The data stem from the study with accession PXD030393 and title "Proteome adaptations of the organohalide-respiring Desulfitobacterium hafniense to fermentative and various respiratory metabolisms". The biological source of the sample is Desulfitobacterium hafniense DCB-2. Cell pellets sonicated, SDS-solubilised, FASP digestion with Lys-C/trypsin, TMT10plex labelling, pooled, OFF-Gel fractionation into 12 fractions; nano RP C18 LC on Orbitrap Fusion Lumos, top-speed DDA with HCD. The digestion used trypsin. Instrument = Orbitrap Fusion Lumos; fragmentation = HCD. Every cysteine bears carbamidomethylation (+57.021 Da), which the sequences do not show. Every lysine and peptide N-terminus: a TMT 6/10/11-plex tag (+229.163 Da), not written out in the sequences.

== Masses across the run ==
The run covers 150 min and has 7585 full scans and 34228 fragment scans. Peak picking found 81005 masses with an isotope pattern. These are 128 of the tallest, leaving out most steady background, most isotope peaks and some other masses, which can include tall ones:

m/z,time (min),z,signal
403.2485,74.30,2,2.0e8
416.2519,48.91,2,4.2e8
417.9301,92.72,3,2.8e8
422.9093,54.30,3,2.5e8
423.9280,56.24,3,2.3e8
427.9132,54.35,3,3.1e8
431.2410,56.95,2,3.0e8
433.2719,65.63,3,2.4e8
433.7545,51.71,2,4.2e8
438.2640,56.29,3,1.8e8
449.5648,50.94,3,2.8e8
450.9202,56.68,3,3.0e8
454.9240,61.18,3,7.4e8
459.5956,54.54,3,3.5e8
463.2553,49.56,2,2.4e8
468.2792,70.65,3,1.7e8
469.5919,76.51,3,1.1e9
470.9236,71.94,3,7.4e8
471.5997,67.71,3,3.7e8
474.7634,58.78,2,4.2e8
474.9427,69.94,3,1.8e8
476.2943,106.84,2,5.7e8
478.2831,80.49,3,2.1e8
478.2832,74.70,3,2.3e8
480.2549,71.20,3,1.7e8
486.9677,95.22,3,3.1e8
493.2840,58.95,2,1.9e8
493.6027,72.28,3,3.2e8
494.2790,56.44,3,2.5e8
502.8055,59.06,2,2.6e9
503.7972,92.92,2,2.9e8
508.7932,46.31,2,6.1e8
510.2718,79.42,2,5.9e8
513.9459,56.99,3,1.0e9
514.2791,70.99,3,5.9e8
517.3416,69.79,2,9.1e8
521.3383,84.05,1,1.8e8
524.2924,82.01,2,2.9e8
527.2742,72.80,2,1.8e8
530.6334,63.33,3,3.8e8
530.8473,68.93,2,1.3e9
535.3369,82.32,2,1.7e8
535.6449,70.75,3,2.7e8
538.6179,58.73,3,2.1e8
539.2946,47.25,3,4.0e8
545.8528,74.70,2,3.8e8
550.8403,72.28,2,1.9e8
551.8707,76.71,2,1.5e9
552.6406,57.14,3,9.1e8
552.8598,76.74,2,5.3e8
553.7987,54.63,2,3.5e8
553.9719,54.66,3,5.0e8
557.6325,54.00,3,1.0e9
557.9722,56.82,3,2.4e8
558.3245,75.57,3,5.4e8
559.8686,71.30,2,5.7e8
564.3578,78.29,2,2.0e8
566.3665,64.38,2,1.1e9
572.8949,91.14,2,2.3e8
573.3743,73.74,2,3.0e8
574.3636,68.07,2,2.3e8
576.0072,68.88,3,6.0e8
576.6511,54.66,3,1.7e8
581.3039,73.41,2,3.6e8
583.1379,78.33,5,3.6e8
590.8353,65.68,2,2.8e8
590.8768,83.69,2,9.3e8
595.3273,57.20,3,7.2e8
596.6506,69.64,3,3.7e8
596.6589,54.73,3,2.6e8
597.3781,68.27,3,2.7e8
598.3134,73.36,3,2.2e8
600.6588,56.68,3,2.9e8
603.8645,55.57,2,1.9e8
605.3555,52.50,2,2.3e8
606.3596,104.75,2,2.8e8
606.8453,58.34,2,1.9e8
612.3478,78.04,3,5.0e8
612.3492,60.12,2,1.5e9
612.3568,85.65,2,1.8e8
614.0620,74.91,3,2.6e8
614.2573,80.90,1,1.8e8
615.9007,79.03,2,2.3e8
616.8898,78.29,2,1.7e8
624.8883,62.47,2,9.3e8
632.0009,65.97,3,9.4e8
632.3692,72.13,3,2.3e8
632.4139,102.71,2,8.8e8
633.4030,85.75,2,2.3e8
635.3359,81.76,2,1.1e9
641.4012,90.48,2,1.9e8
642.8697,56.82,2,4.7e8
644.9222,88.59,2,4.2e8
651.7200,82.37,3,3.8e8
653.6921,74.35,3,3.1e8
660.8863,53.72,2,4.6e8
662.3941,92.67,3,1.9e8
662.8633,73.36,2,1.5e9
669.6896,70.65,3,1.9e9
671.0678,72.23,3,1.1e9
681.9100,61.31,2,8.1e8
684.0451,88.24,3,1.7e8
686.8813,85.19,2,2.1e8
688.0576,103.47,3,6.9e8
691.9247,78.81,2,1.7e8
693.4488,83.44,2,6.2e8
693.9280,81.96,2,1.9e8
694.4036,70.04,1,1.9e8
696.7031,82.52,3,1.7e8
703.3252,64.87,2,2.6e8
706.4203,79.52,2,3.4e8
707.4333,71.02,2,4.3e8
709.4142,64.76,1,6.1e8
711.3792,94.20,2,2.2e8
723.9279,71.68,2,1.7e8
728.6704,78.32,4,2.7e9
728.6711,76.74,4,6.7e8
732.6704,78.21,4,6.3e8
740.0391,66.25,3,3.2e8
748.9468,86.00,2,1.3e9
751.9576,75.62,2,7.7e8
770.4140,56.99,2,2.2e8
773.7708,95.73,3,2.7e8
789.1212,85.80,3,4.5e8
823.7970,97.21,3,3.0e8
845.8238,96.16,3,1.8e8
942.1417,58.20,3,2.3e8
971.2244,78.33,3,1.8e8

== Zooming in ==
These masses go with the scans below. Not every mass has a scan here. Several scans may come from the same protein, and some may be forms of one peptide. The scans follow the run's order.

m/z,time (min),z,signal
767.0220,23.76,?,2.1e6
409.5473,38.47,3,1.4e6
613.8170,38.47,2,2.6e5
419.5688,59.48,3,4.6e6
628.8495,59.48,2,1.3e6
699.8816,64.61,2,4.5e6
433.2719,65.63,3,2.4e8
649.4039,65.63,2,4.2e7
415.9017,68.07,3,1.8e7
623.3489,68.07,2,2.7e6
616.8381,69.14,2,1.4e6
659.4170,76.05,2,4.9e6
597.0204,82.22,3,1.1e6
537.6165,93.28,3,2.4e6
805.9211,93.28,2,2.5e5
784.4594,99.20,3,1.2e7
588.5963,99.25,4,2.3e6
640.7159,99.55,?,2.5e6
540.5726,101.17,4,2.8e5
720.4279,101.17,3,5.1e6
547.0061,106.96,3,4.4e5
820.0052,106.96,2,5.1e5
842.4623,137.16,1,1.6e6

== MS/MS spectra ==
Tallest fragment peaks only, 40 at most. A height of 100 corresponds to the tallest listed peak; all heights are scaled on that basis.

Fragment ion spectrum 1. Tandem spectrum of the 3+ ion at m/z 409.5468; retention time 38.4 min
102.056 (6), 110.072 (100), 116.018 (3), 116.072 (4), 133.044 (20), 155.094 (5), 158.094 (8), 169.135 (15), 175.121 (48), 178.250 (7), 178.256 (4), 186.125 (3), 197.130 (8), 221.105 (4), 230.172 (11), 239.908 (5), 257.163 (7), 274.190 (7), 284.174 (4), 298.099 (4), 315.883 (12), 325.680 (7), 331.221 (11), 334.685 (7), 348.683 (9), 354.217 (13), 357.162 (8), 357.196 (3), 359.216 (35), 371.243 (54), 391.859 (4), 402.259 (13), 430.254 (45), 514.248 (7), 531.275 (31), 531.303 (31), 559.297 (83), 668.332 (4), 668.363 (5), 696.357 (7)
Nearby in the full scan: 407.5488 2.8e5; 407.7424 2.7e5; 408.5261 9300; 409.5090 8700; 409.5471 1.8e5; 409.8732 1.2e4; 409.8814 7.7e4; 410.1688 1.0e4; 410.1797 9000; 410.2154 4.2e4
Peak identities:
ion	m/z
E immonium	102.06
H immonium	110.07
C(cam) immonium	133.04
y1-NH3+	158.09
PV-CO internal	169.14
y1+	175.12
y3++	186.13
PV internal	197.13
tag ion	230.17
y2-NH3+	257.16
y2+	274.19
HC internal	298.10
a1+	331.22
b4++	348.68
y3-NH3+	354.22
CPV internal	357.16
b1+	359.22
y3+	371.24
a2+	402.26
b2+	430.25
y4-NH3+	514.25
y4+	531.28
a3+	531.30
b3+	559.30
y5+	668.33
a4+	668.36
b4+	696.36
Potential peptides:
- EAEHCPVR - confident

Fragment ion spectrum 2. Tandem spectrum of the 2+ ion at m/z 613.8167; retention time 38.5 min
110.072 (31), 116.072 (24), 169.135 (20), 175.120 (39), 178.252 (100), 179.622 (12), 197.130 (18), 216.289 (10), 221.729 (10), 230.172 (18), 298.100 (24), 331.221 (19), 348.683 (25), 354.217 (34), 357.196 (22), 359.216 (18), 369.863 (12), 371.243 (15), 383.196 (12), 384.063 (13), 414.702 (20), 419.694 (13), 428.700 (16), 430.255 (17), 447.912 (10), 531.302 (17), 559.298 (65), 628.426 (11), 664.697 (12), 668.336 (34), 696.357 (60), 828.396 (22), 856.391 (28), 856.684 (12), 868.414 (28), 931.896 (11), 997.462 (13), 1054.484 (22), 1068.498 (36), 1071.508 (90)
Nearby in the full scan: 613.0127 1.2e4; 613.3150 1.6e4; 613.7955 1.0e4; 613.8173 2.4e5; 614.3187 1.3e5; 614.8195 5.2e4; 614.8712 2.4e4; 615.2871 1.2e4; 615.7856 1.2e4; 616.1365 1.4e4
The same neutral mass as scan 1, in a different charge state and at about the same time. Recurring here: scan 1's b1+, b2+, b3+, b4+, b4++, y1+, y3+ and y5+.
Peak identities:
ion	m/z
H immonium	110.07
PV-CO internal	169.14
y1+	175.12
PV internal	197.13
tag ion	230.17
HC internal	298.10
a1+	331.22
b4++	348.68
y3-NH3+	354.22
b1+	359.22
y3+	371.24
b5-H2O++	419.69
b5++	428.70
b2+	430.26
a3+	531.30
b3+	559.30
y5+	668.34
b4+	696.36
a5+	828.40
b5+	856.39
y7+	868.41
Potential peptides:
- EAEHCPVR - probable

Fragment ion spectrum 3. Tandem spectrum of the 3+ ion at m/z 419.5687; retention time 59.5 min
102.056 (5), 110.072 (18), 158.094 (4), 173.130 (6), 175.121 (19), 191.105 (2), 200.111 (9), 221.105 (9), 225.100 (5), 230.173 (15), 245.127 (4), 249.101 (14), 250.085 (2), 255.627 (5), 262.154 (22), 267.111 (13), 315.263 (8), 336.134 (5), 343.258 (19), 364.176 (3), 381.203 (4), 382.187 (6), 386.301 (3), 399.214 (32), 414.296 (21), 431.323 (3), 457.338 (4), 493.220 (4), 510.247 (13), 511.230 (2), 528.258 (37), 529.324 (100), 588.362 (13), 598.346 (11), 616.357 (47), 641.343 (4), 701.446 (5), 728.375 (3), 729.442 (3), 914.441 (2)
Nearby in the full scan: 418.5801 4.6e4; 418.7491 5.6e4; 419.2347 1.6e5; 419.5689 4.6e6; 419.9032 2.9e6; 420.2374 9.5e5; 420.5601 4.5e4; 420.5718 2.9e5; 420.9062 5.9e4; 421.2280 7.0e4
Peak identities:
ion	m/z
E immonium	102.06
H immonium	110.07
y1-NH3+	158.09
y1+	175.12
y3-H2O++	191.11
y3++	200.11
HS internal	225.10
tag ion	230.17
y2-NH3+	245.13
EH-H2O internal	249.10
y4-H2O++	255.63
y2+	262.15
EH internal	267.11
a1+	315.26
b1+	343.26
y3-H2O+	381.20
y3-NH3+	382.19
a2+	386.30
y3+	399.21
b2+	414.30
y4-H2O+	510.25
y4-NH3+	511.23
y4+	528.26
b3+	529.32
a4+	588.36
b4-H2O+	598.35
b4+	616.36
y5+	641.34
a5+	701.45
y6+	728.38
b5+	729.44
y8+	914.44
Potential peptides:
- LADSIEHSR - confident

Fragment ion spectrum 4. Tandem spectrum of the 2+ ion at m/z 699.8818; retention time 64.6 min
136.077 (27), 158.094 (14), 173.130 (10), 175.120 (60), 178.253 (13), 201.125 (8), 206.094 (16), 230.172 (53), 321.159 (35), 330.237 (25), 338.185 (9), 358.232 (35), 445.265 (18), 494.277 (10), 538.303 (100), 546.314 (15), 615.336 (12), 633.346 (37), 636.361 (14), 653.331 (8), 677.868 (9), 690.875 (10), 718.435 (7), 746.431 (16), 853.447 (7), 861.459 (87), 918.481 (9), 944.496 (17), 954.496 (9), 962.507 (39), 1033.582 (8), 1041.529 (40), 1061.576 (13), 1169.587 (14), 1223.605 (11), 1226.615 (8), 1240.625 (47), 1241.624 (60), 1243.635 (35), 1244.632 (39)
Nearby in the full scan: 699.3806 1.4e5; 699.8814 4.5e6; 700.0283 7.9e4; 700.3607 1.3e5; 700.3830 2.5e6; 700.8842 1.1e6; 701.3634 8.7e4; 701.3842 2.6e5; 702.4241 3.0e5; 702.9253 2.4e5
Peak identities:
ion	m/z
Y immonium	136.08
y1-NH3+	158.09
SI-CO internal	173.13
y1+	175.12
SI internal	201.13
tag ion	230.17
y2-NH3+	321.16
a1+	330.24
y2+	338.19
b1+	358.23
b2+	445.27
y4+	538.30
b3+	546.31
b4-H2O+	615.34
b4+	633.35
y5+	653.33
p-H2O++	690.88
a5+	718.44
b5+	746.43
y7+	853.45
b6+	861.46
b7-H2O+	944.50
y8+	954.50
b7+	962.51
a8+	1033.58
y9+	1041.53
b8+	1061.58
Potential peptides:
- QSTSIDTVYR - confident

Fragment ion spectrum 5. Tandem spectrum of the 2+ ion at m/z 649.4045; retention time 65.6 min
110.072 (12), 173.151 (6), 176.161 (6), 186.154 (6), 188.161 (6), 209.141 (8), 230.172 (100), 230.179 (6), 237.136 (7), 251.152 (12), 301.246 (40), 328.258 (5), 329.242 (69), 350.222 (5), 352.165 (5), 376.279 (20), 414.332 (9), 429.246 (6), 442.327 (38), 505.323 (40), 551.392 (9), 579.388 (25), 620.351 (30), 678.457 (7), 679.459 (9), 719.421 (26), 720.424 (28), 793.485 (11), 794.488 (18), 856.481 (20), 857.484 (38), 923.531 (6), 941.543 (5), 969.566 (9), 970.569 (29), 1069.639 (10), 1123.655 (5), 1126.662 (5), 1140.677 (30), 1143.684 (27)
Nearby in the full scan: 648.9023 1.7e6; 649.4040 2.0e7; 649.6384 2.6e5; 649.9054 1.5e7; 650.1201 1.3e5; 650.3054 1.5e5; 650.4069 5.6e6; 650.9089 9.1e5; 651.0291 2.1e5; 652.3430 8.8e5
Peak identities:
ion	m/z
H immonium	110.07
HV-CO internal	209.14
tag ion	230.17
HV internal	237.14
IH internal	251.15
a1+	301.25
b1+	329.24
IHV internal	350.22
HVD internal	352.17
y1+	376.28
a2+	414.33
b2+	442.33
y2+	505.32
a3+	551.39
b3+	579.39
y3+	620.35
b4+	678.46
y4+	719.42
b5+	793.49
y5+	856.48
y6+	969.57
Potential peptides:
- VIHVDEK - confident

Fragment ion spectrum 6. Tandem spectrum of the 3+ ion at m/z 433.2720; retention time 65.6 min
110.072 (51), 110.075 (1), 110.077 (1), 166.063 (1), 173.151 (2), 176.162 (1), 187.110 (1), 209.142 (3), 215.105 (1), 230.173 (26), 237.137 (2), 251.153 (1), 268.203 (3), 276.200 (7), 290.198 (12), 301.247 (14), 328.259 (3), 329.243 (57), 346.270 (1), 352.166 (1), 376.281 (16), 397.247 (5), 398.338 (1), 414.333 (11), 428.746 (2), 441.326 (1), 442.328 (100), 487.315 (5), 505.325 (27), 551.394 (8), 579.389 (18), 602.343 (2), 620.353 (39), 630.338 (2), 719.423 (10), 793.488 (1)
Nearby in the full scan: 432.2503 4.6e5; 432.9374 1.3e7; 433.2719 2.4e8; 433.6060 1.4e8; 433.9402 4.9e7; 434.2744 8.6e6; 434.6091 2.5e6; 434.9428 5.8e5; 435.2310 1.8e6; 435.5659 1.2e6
The same neutral mass as scan 5, at another charge and at about the same time. Shared peaks include that scan's b1+, b2+, b3+, b5+, y1+, y2+, y3+ and y4+.
Peak identities:
ion	m/z
H immonium	110.07
VD-CO internal	187.11
HV-CO internal	209.14
VD internal	215.11
tag ion	230.17
HV internal	237.14
IH internal	251.15
b3++	290.20
a1+	301.25
b1+	329.24
HVD internal	352.17
y1+	376.28
b5++	397.25
a2+	414.33
y5++	428.75
b2+	442.33
y2-H2O+	487.32
y2+	505.33
a3+	551.39
b3+	579.39
y3-H2O+	602.34
y3+	620.35
y4+	719.42
b5+	793.49
Potential peptides:
- VIHVDEK - confident

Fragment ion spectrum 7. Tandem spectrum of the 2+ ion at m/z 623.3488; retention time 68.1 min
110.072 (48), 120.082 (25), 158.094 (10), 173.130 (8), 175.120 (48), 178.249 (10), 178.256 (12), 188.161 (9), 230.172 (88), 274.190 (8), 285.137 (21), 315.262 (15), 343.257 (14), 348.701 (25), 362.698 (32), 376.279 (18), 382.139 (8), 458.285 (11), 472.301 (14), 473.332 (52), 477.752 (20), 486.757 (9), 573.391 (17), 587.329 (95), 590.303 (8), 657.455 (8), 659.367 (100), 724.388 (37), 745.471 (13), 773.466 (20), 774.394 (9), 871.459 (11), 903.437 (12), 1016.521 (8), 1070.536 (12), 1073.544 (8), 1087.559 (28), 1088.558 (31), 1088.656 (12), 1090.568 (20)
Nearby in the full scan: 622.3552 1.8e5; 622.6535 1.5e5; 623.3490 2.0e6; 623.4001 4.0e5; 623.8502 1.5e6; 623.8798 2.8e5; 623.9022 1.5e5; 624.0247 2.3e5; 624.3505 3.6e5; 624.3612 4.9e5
Peak identities:
ion	m/z
H immonium	110.07
F immonium	120.08
y1-NH3+	158.09
y1+	175.12
tag ion	230.17
y2+	274.19
HF internal	285.14
a1+	315.26
b1+	343.26
b4++	362.70
EDH internal	382.14
b2+	472.30
b6-H2O++	477.75
b6++	486.76
b3+	587.33
y5+	659.37
b4+	724.39
y6+	774.39
b5+	871.46
y7+	903.44
Potential peptides:
- IEDHFTVR - confident

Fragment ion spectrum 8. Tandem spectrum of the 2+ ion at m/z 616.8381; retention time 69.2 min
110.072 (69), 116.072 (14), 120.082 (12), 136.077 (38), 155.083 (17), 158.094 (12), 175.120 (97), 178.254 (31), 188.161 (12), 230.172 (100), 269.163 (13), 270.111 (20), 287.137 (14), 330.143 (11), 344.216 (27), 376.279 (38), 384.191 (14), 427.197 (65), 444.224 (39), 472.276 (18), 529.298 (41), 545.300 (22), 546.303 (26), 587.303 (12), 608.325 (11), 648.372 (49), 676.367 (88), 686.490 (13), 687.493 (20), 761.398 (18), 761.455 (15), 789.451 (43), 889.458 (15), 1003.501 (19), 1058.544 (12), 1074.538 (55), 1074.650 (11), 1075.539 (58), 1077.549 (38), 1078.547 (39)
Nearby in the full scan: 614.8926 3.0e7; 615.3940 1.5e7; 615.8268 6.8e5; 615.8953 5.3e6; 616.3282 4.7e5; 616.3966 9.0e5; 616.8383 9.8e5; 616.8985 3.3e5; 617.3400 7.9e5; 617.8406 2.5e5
Peak identities:
ion	m/z
F immonium	120.08
PG internal	155.08
y1-NH3+	158.09
y1+	175.12
tag ion	230.17
PGD internal	270.11
y3-NH3+	330.14
b1+	344.22
y4-NH3+	427.20
y4+	444.22
b2+	472.28
b3+	529.30
p-NH3++	608.33
a4+	648.37
b4+	676.37
y7+	761.40
a5+	761.46
b5+	789.45
y8+	889.46
Potential peptides:
- NQGFLPGDR - confident

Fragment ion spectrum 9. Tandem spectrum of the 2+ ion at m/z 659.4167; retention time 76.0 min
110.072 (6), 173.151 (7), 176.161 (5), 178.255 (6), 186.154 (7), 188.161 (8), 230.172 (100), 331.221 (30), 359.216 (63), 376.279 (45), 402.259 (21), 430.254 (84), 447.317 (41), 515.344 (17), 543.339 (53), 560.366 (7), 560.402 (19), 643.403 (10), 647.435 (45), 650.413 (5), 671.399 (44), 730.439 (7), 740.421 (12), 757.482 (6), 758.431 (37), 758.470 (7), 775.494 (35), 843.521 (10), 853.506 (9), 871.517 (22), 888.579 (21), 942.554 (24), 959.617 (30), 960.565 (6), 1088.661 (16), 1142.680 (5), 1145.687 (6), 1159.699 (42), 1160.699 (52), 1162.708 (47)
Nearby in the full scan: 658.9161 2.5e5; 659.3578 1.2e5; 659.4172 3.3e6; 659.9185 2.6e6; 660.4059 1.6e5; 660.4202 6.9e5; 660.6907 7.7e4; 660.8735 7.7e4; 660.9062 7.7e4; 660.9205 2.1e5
Peak identities:
ion	m/z
tag ion	230.17
a1+	331.22
b1+	359.22
y1+	376.28
a2+	402.26
b2+	430.25
y2+	447.32
a3+	515.34
b3+	543.34
y3+	560.40
a4+	643.40
y4+	647.44
p-H2O++	650.41
b4+	671.40
a5+	730.44
b5-H2O+	740.42
y5-H2O+	757.48
b5+	758.43
y5-NH3+	758.47
y5+	775.49
a6+	843.52
b6-H2O+	853.51
b6+	871.52
y6+	888.58
b7+	942.55
y7+	959.62
Potential peptides:
- EAIQSLAK - confident

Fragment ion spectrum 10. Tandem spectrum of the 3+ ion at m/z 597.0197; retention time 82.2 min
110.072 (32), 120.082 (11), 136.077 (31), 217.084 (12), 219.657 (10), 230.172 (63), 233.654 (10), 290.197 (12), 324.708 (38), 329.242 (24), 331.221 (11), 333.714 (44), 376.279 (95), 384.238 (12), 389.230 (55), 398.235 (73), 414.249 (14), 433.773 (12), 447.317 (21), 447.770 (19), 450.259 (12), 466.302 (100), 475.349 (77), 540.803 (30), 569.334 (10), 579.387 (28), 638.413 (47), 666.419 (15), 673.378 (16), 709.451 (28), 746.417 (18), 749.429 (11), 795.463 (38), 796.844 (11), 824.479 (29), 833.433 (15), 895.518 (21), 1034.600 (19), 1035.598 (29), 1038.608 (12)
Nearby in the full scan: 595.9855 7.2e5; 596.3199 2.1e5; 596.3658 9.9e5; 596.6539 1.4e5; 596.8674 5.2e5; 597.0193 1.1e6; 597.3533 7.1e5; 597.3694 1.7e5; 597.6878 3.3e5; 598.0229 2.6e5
Peak identities:
ion	m/z
H immonium	110.07
Y immonium	136.08
SE internal	217.08
tag ion	230.17
b2++	233.65
b3++	290.20
b4-H2O++	324.71
b1+	329.24
b4++	333.71
y1+	376.28
b5-H2O++	389.23
b5++	398.24
b6++	447.77
b2+	466.30
y2+	475.35
b8++	540.80
b3+	579.39
y3+	638.41
b4+	666.42
y4+	709.45
b5+	795.46
y5+	824.48
y6+	895.52
Potential peptides:
- VHISEVADAYVK - confident

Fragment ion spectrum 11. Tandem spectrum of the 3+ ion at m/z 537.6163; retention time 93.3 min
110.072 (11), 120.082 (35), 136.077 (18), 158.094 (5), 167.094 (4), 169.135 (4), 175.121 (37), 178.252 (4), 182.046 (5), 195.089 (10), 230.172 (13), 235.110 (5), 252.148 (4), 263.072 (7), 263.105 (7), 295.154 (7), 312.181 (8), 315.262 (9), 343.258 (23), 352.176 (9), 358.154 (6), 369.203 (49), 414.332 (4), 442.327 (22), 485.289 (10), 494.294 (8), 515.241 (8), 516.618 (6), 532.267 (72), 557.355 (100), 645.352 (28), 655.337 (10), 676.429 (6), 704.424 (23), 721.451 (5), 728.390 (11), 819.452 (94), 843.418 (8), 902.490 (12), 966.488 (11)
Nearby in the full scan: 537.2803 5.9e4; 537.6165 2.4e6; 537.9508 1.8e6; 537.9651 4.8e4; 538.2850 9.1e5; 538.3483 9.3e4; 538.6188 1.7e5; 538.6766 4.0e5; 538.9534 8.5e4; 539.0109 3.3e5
Peak identities:
ion	m/z
H immonium	110.07
F immonium	120.08
Y immonium	136.08
y1-NH3+	158.09
GH-CO internal	167.09
y1+	175.12
GH internal	195.09
tag ion	230.17
DF-CO internal	235.11
DM(ox) internal	263.07
DF internal	263.11
y2-NH3+	295.15
y2+	312.18
a1+	315.26
b1+	343.26
y3-NH3+	352.18
YGH internal	358.15
y3+	369.20
a2+	414.33
b2+	442.33
y4-NH3+	515.24
y4+	532.27
b3+	557.36
y5+	645.35
a4+	676.43
b4+	704.42
y6-CH4SO+	728.39
b5+	819.45
y7-CH4SO+	843.42
b6-CH4SO+	902.49
b6+	966.49
Potential peptides:
- LVDFDM(ox)LYGHR - confident

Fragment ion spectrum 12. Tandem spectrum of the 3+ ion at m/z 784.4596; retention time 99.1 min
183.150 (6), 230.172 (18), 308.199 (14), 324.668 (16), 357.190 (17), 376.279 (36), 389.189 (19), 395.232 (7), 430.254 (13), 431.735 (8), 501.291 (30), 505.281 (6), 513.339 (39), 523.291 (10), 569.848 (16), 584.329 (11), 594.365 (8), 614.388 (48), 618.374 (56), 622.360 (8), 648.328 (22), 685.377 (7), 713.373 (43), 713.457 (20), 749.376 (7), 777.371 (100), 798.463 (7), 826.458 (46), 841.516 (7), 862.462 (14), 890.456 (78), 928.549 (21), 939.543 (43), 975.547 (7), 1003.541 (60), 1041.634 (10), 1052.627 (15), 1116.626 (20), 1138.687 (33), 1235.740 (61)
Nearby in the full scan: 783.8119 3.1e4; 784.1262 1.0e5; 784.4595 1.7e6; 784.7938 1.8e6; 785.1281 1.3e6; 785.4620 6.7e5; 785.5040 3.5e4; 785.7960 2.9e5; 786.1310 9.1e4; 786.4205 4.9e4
Peak identities:
ion	m/z
tag ion	230.17
IPP internal	308.20
y1+	376.28
PPLS internal	395.23
b2+	430.25
b3+	501.29
y2+	513.34
PPLSQ internal	523.29
y8++	569.85
b4-CH4SO+	584.33
y3+	614.39
y9++	618.37
PPLSQV internal	622.36
b4+	648.33
b5-CH4SO+	713.37
y4+	713.46
a5+	749.38
b5+	777.37
b6-CH4SO+	826.46
y5+	841.52
a6+	862.46
b6+	890.46
y6+	928.55
b7-CH4SO+	939.54
a7+	975.55
b7+	1003.54
y7+	1041.63
b8-CH4SO+	1052.63
b8+	1116.63
y8+	1138.69
y9+	1235.74
Potential peptides:
- AEAM(ox)EIIIPPLSQVTHK - confident

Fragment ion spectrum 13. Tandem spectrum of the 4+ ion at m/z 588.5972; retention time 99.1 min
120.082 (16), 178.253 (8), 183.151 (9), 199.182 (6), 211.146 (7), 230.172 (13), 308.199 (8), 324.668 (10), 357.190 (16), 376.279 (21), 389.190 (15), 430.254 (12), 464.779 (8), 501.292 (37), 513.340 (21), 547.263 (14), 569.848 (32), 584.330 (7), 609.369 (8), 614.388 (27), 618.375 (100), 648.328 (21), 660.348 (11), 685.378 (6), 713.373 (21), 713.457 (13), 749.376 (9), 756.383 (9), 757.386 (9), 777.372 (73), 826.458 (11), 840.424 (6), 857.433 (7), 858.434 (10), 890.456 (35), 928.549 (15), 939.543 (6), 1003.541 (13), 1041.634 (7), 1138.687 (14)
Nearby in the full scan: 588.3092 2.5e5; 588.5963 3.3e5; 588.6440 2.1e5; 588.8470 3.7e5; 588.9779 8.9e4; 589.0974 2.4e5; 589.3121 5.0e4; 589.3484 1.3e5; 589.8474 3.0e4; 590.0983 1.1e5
The same neutral mass as scan 12, in a different charge state and at about the same time. Recurring here: scan 12's y2+, y3+, y4+, y6+, y7+, y8+, y8++ and y9++.
Peak identities:
ion	m/z
IP-CO internal	183.15
IP internal	211.15
tag ion	230.17
IPP internal	308.20
y1+	376.28
b2+	430.25
y6++	464.78
b3+	501.29
y2+	513.34
y8++	569.85
b4-CH4SO+	584.33
y9-H2O++	609.37
y3+	614.39
y9++	618.38
b4+	648.33
b5-CH4SO+	713.37
y4+	713.46
a5+	749.38
b5+	777.37
b6-CH4SO+	826.46
b6+	890.46
y6+	928.55
b7-CH4SO+	939.54
b7+	1003.54
y7+	1041.63
y8+	1138.69
Potential peptides:
- AEAM(ox)EIIIPPLSQVTHK - confident

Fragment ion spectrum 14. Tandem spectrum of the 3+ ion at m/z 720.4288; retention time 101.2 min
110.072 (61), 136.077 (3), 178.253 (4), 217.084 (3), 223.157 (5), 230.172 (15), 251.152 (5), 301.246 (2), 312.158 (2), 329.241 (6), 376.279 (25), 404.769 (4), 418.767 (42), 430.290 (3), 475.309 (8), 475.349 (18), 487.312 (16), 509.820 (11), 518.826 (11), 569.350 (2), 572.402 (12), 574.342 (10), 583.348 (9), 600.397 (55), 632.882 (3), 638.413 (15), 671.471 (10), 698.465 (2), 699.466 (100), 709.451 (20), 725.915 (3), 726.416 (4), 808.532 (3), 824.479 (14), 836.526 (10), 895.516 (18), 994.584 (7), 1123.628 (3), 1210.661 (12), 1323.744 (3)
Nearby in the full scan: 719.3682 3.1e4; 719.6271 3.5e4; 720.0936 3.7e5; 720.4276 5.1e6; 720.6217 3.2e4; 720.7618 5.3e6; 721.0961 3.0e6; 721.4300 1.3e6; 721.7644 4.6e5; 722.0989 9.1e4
Against scan 10, this peptide measures about 370.23 Da heavier. The peaks in common include scan 10's b1+, y1+, y2+, y3+, y4+, y5+ and y6+. Shifted by that mass, divided by the ion's charge: scan 10's b2+ to 836.53 (b6+ here), b2++ to 418.77 (b6++ here), b3++ to 475.31 (b7++ here), b4++ to 518.83 (b8++ here), b5++ to 583.35 (b9++ here).
Peak identities:
ion	m/z
H immonium	110.07
Y immonium	136.08
SE internal	217.08
HI-CO internal	223.16
tag ion	230.17
HI internal	251.15
a1+	301.25
b1+	329.24
y1+	376.28
b6++	418.77
b2+	430.29
b7++	475.31
y2+	475.35
b3+	487.31
b8-H2O++	509.82
b8++	518.83
a4+	572.40
b9-H2O++	574.34
b9++	583.35
b4+	600.40
b10++	632.88
y3+	638.41
a5+	671.47
b5+	699.47
y4+	709.45
b12++	725.92
b12++ isotope	726.42
a6+	808.53
y5+	824.48
b6+	836.53
y6+	895.52
y7+	994.58
y8+	1123.63
y9+	1210.66
y10+	1323.74
Potential peptides:
- VTGLVHISEVADAYVK - confident

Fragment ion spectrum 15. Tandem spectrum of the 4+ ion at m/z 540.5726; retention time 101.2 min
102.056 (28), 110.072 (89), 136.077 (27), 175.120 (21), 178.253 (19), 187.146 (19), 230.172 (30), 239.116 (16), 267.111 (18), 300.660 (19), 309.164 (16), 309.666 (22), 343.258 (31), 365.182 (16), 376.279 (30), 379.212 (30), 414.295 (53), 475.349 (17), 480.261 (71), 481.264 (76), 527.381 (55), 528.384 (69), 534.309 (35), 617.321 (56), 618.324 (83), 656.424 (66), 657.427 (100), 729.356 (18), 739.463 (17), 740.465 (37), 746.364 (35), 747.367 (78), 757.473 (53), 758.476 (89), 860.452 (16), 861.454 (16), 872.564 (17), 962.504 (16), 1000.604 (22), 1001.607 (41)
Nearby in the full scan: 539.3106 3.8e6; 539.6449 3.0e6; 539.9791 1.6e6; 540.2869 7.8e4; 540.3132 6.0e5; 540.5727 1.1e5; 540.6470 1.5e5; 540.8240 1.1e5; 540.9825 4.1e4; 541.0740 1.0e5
Peak identities:
ion	m/z
E immonium	102.06
H immonium	110.07
Y immonium	136.08
tag ion	230.17
y1+	376.28
y2+	475.35
Potential peptides:
- VTGLVHISEVADAYVK - possible

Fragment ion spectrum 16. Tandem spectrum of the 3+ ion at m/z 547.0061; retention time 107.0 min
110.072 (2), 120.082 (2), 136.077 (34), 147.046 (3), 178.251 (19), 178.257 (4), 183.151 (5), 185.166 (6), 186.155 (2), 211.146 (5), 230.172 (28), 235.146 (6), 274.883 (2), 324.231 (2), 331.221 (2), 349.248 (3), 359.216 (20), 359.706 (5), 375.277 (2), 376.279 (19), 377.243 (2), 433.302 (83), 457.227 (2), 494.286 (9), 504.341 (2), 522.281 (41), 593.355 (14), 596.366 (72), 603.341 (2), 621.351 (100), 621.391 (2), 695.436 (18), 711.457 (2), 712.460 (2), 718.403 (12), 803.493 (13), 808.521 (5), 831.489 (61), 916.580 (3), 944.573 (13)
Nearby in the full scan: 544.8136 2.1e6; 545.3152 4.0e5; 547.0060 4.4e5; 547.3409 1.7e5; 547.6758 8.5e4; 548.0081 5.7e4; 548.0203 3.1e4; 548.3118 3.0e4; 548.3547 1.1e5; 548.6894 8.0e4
Peak identities:
ion	m/z
Y immonium	136.08
PL-CO internal	183.15
PL internal	211.15
tag ion	230.17
PLL internal	324.23
a1+	331.22
b1+	359.22
y1+	376.28
y2+	433.30
a2+	494.29
b2+	522.28
a3+	593.36
y3+	596.37
b3-H2O+	603.34
b3+	621.35
y4+	695.44
b4+	718.40
a5+	803.49
y5+	808.52
b5+	831.49
a6+	916.58
b6+	944.57
Potential peptides:
- EYVPLLVYGK - confident

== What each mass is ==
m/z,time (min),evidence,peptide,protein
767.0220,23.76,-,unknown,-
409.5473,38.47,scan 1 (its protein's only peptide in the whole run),EAEHCPVR,Methyltransferase type 11 (B8G0A4) (rests on one peptide)
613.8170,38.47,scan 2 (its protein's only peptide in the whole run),EAEHCPVR,Methyltransferase type 11 (B8G0A4) (rests on one peptide)
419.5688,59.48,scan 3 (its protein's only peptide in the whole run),LADSIEHSR,methylaspartate ammonia-lyase (B8FVK3) (rests on one peptide)
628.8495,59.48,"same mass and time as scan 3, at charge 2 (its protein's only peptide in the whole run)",LADSIEHSR,methylaspartate ammonia-lyase (B8FVK3) (rests on one peptide)
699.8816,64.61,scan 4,QSTSIDTVYR,"Transcriptional regulator, XRE family (B8FVP4)"
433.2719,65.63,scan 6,VIHVDEK,RNA binding S1 domain protein (B8FZC7)
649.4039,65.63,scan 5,VIHVDEK,RNA binding S1 domain protein (B8FZC7)
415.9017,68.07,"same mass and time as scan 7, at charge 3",IEDHFTVR,Trk system potassium uptake protein TrkA (B8FYK7)
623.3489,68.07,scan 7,IEDHFTVR,Trk system potassium uptake protein TrkA (B8FYK7)
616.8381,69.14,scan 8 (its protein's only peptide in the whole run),NQGFLPGDR,rsgA (rests on one peptide)
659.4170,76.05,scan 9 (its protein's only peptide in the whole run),EAIQSLAK,Polysulphide reductase NrfD (B8G0Q9) (rests on one peptide)
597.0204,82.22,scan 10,VHISEVADAYVK,RNA binding S1 domain protein (B8FZC7)
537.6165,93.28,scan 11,LVDFDM(ox)LYGHR,deoB
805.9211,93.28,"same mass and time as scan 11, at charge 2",LVDFDM(ox)LYGHR,deoB
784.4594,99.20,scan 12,AEAM(ox)EIIIPPLSQVTHK,Trk system potassium uptake protein TrkA (B8FYK7)
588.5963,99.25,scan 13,AEAM(ox)EIIIPPLSQVTHK,Trk system potassium uptake protein TrkA (B8FYK7)
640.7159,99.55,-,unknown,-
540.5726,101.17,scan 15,VTGLVHISEVADAYVK (uncertain),"RNA binding S1 domain protein (B8FZC7), if the peptide is right"
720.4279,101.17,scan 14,VTGLVHISEVADAYVK,RNA binding S1 domain protein (B8FZC7)
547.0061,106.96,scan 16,EYVPLLVYGK,deoB
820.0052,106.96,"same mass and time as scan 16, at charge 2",EYVPLLVYGK,deoB
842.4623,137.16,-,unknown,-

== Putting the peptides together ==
- Scans 5, 6, 10 and 14: 3 peptides of RNA binding S1 domain protein (Dhaf_0142, B8FZC7). These scans cover residues 29-44 and 60-66 of its 128 residues. Scan 15 may belong here too.
- Scans 7, 12 and 13: 2 peptides of Trk system potassium uptake protein TrkA (Dhaf_2907, B8FYK7). These scans cover residues 216-223 and 374-390 of its 450 residues.
- Scans 11 and 16: 2 peptides of Phosphopentomutase (deoB, B8FPN5). These scans cover residues 278-288 and 338-347 of its 388 residues.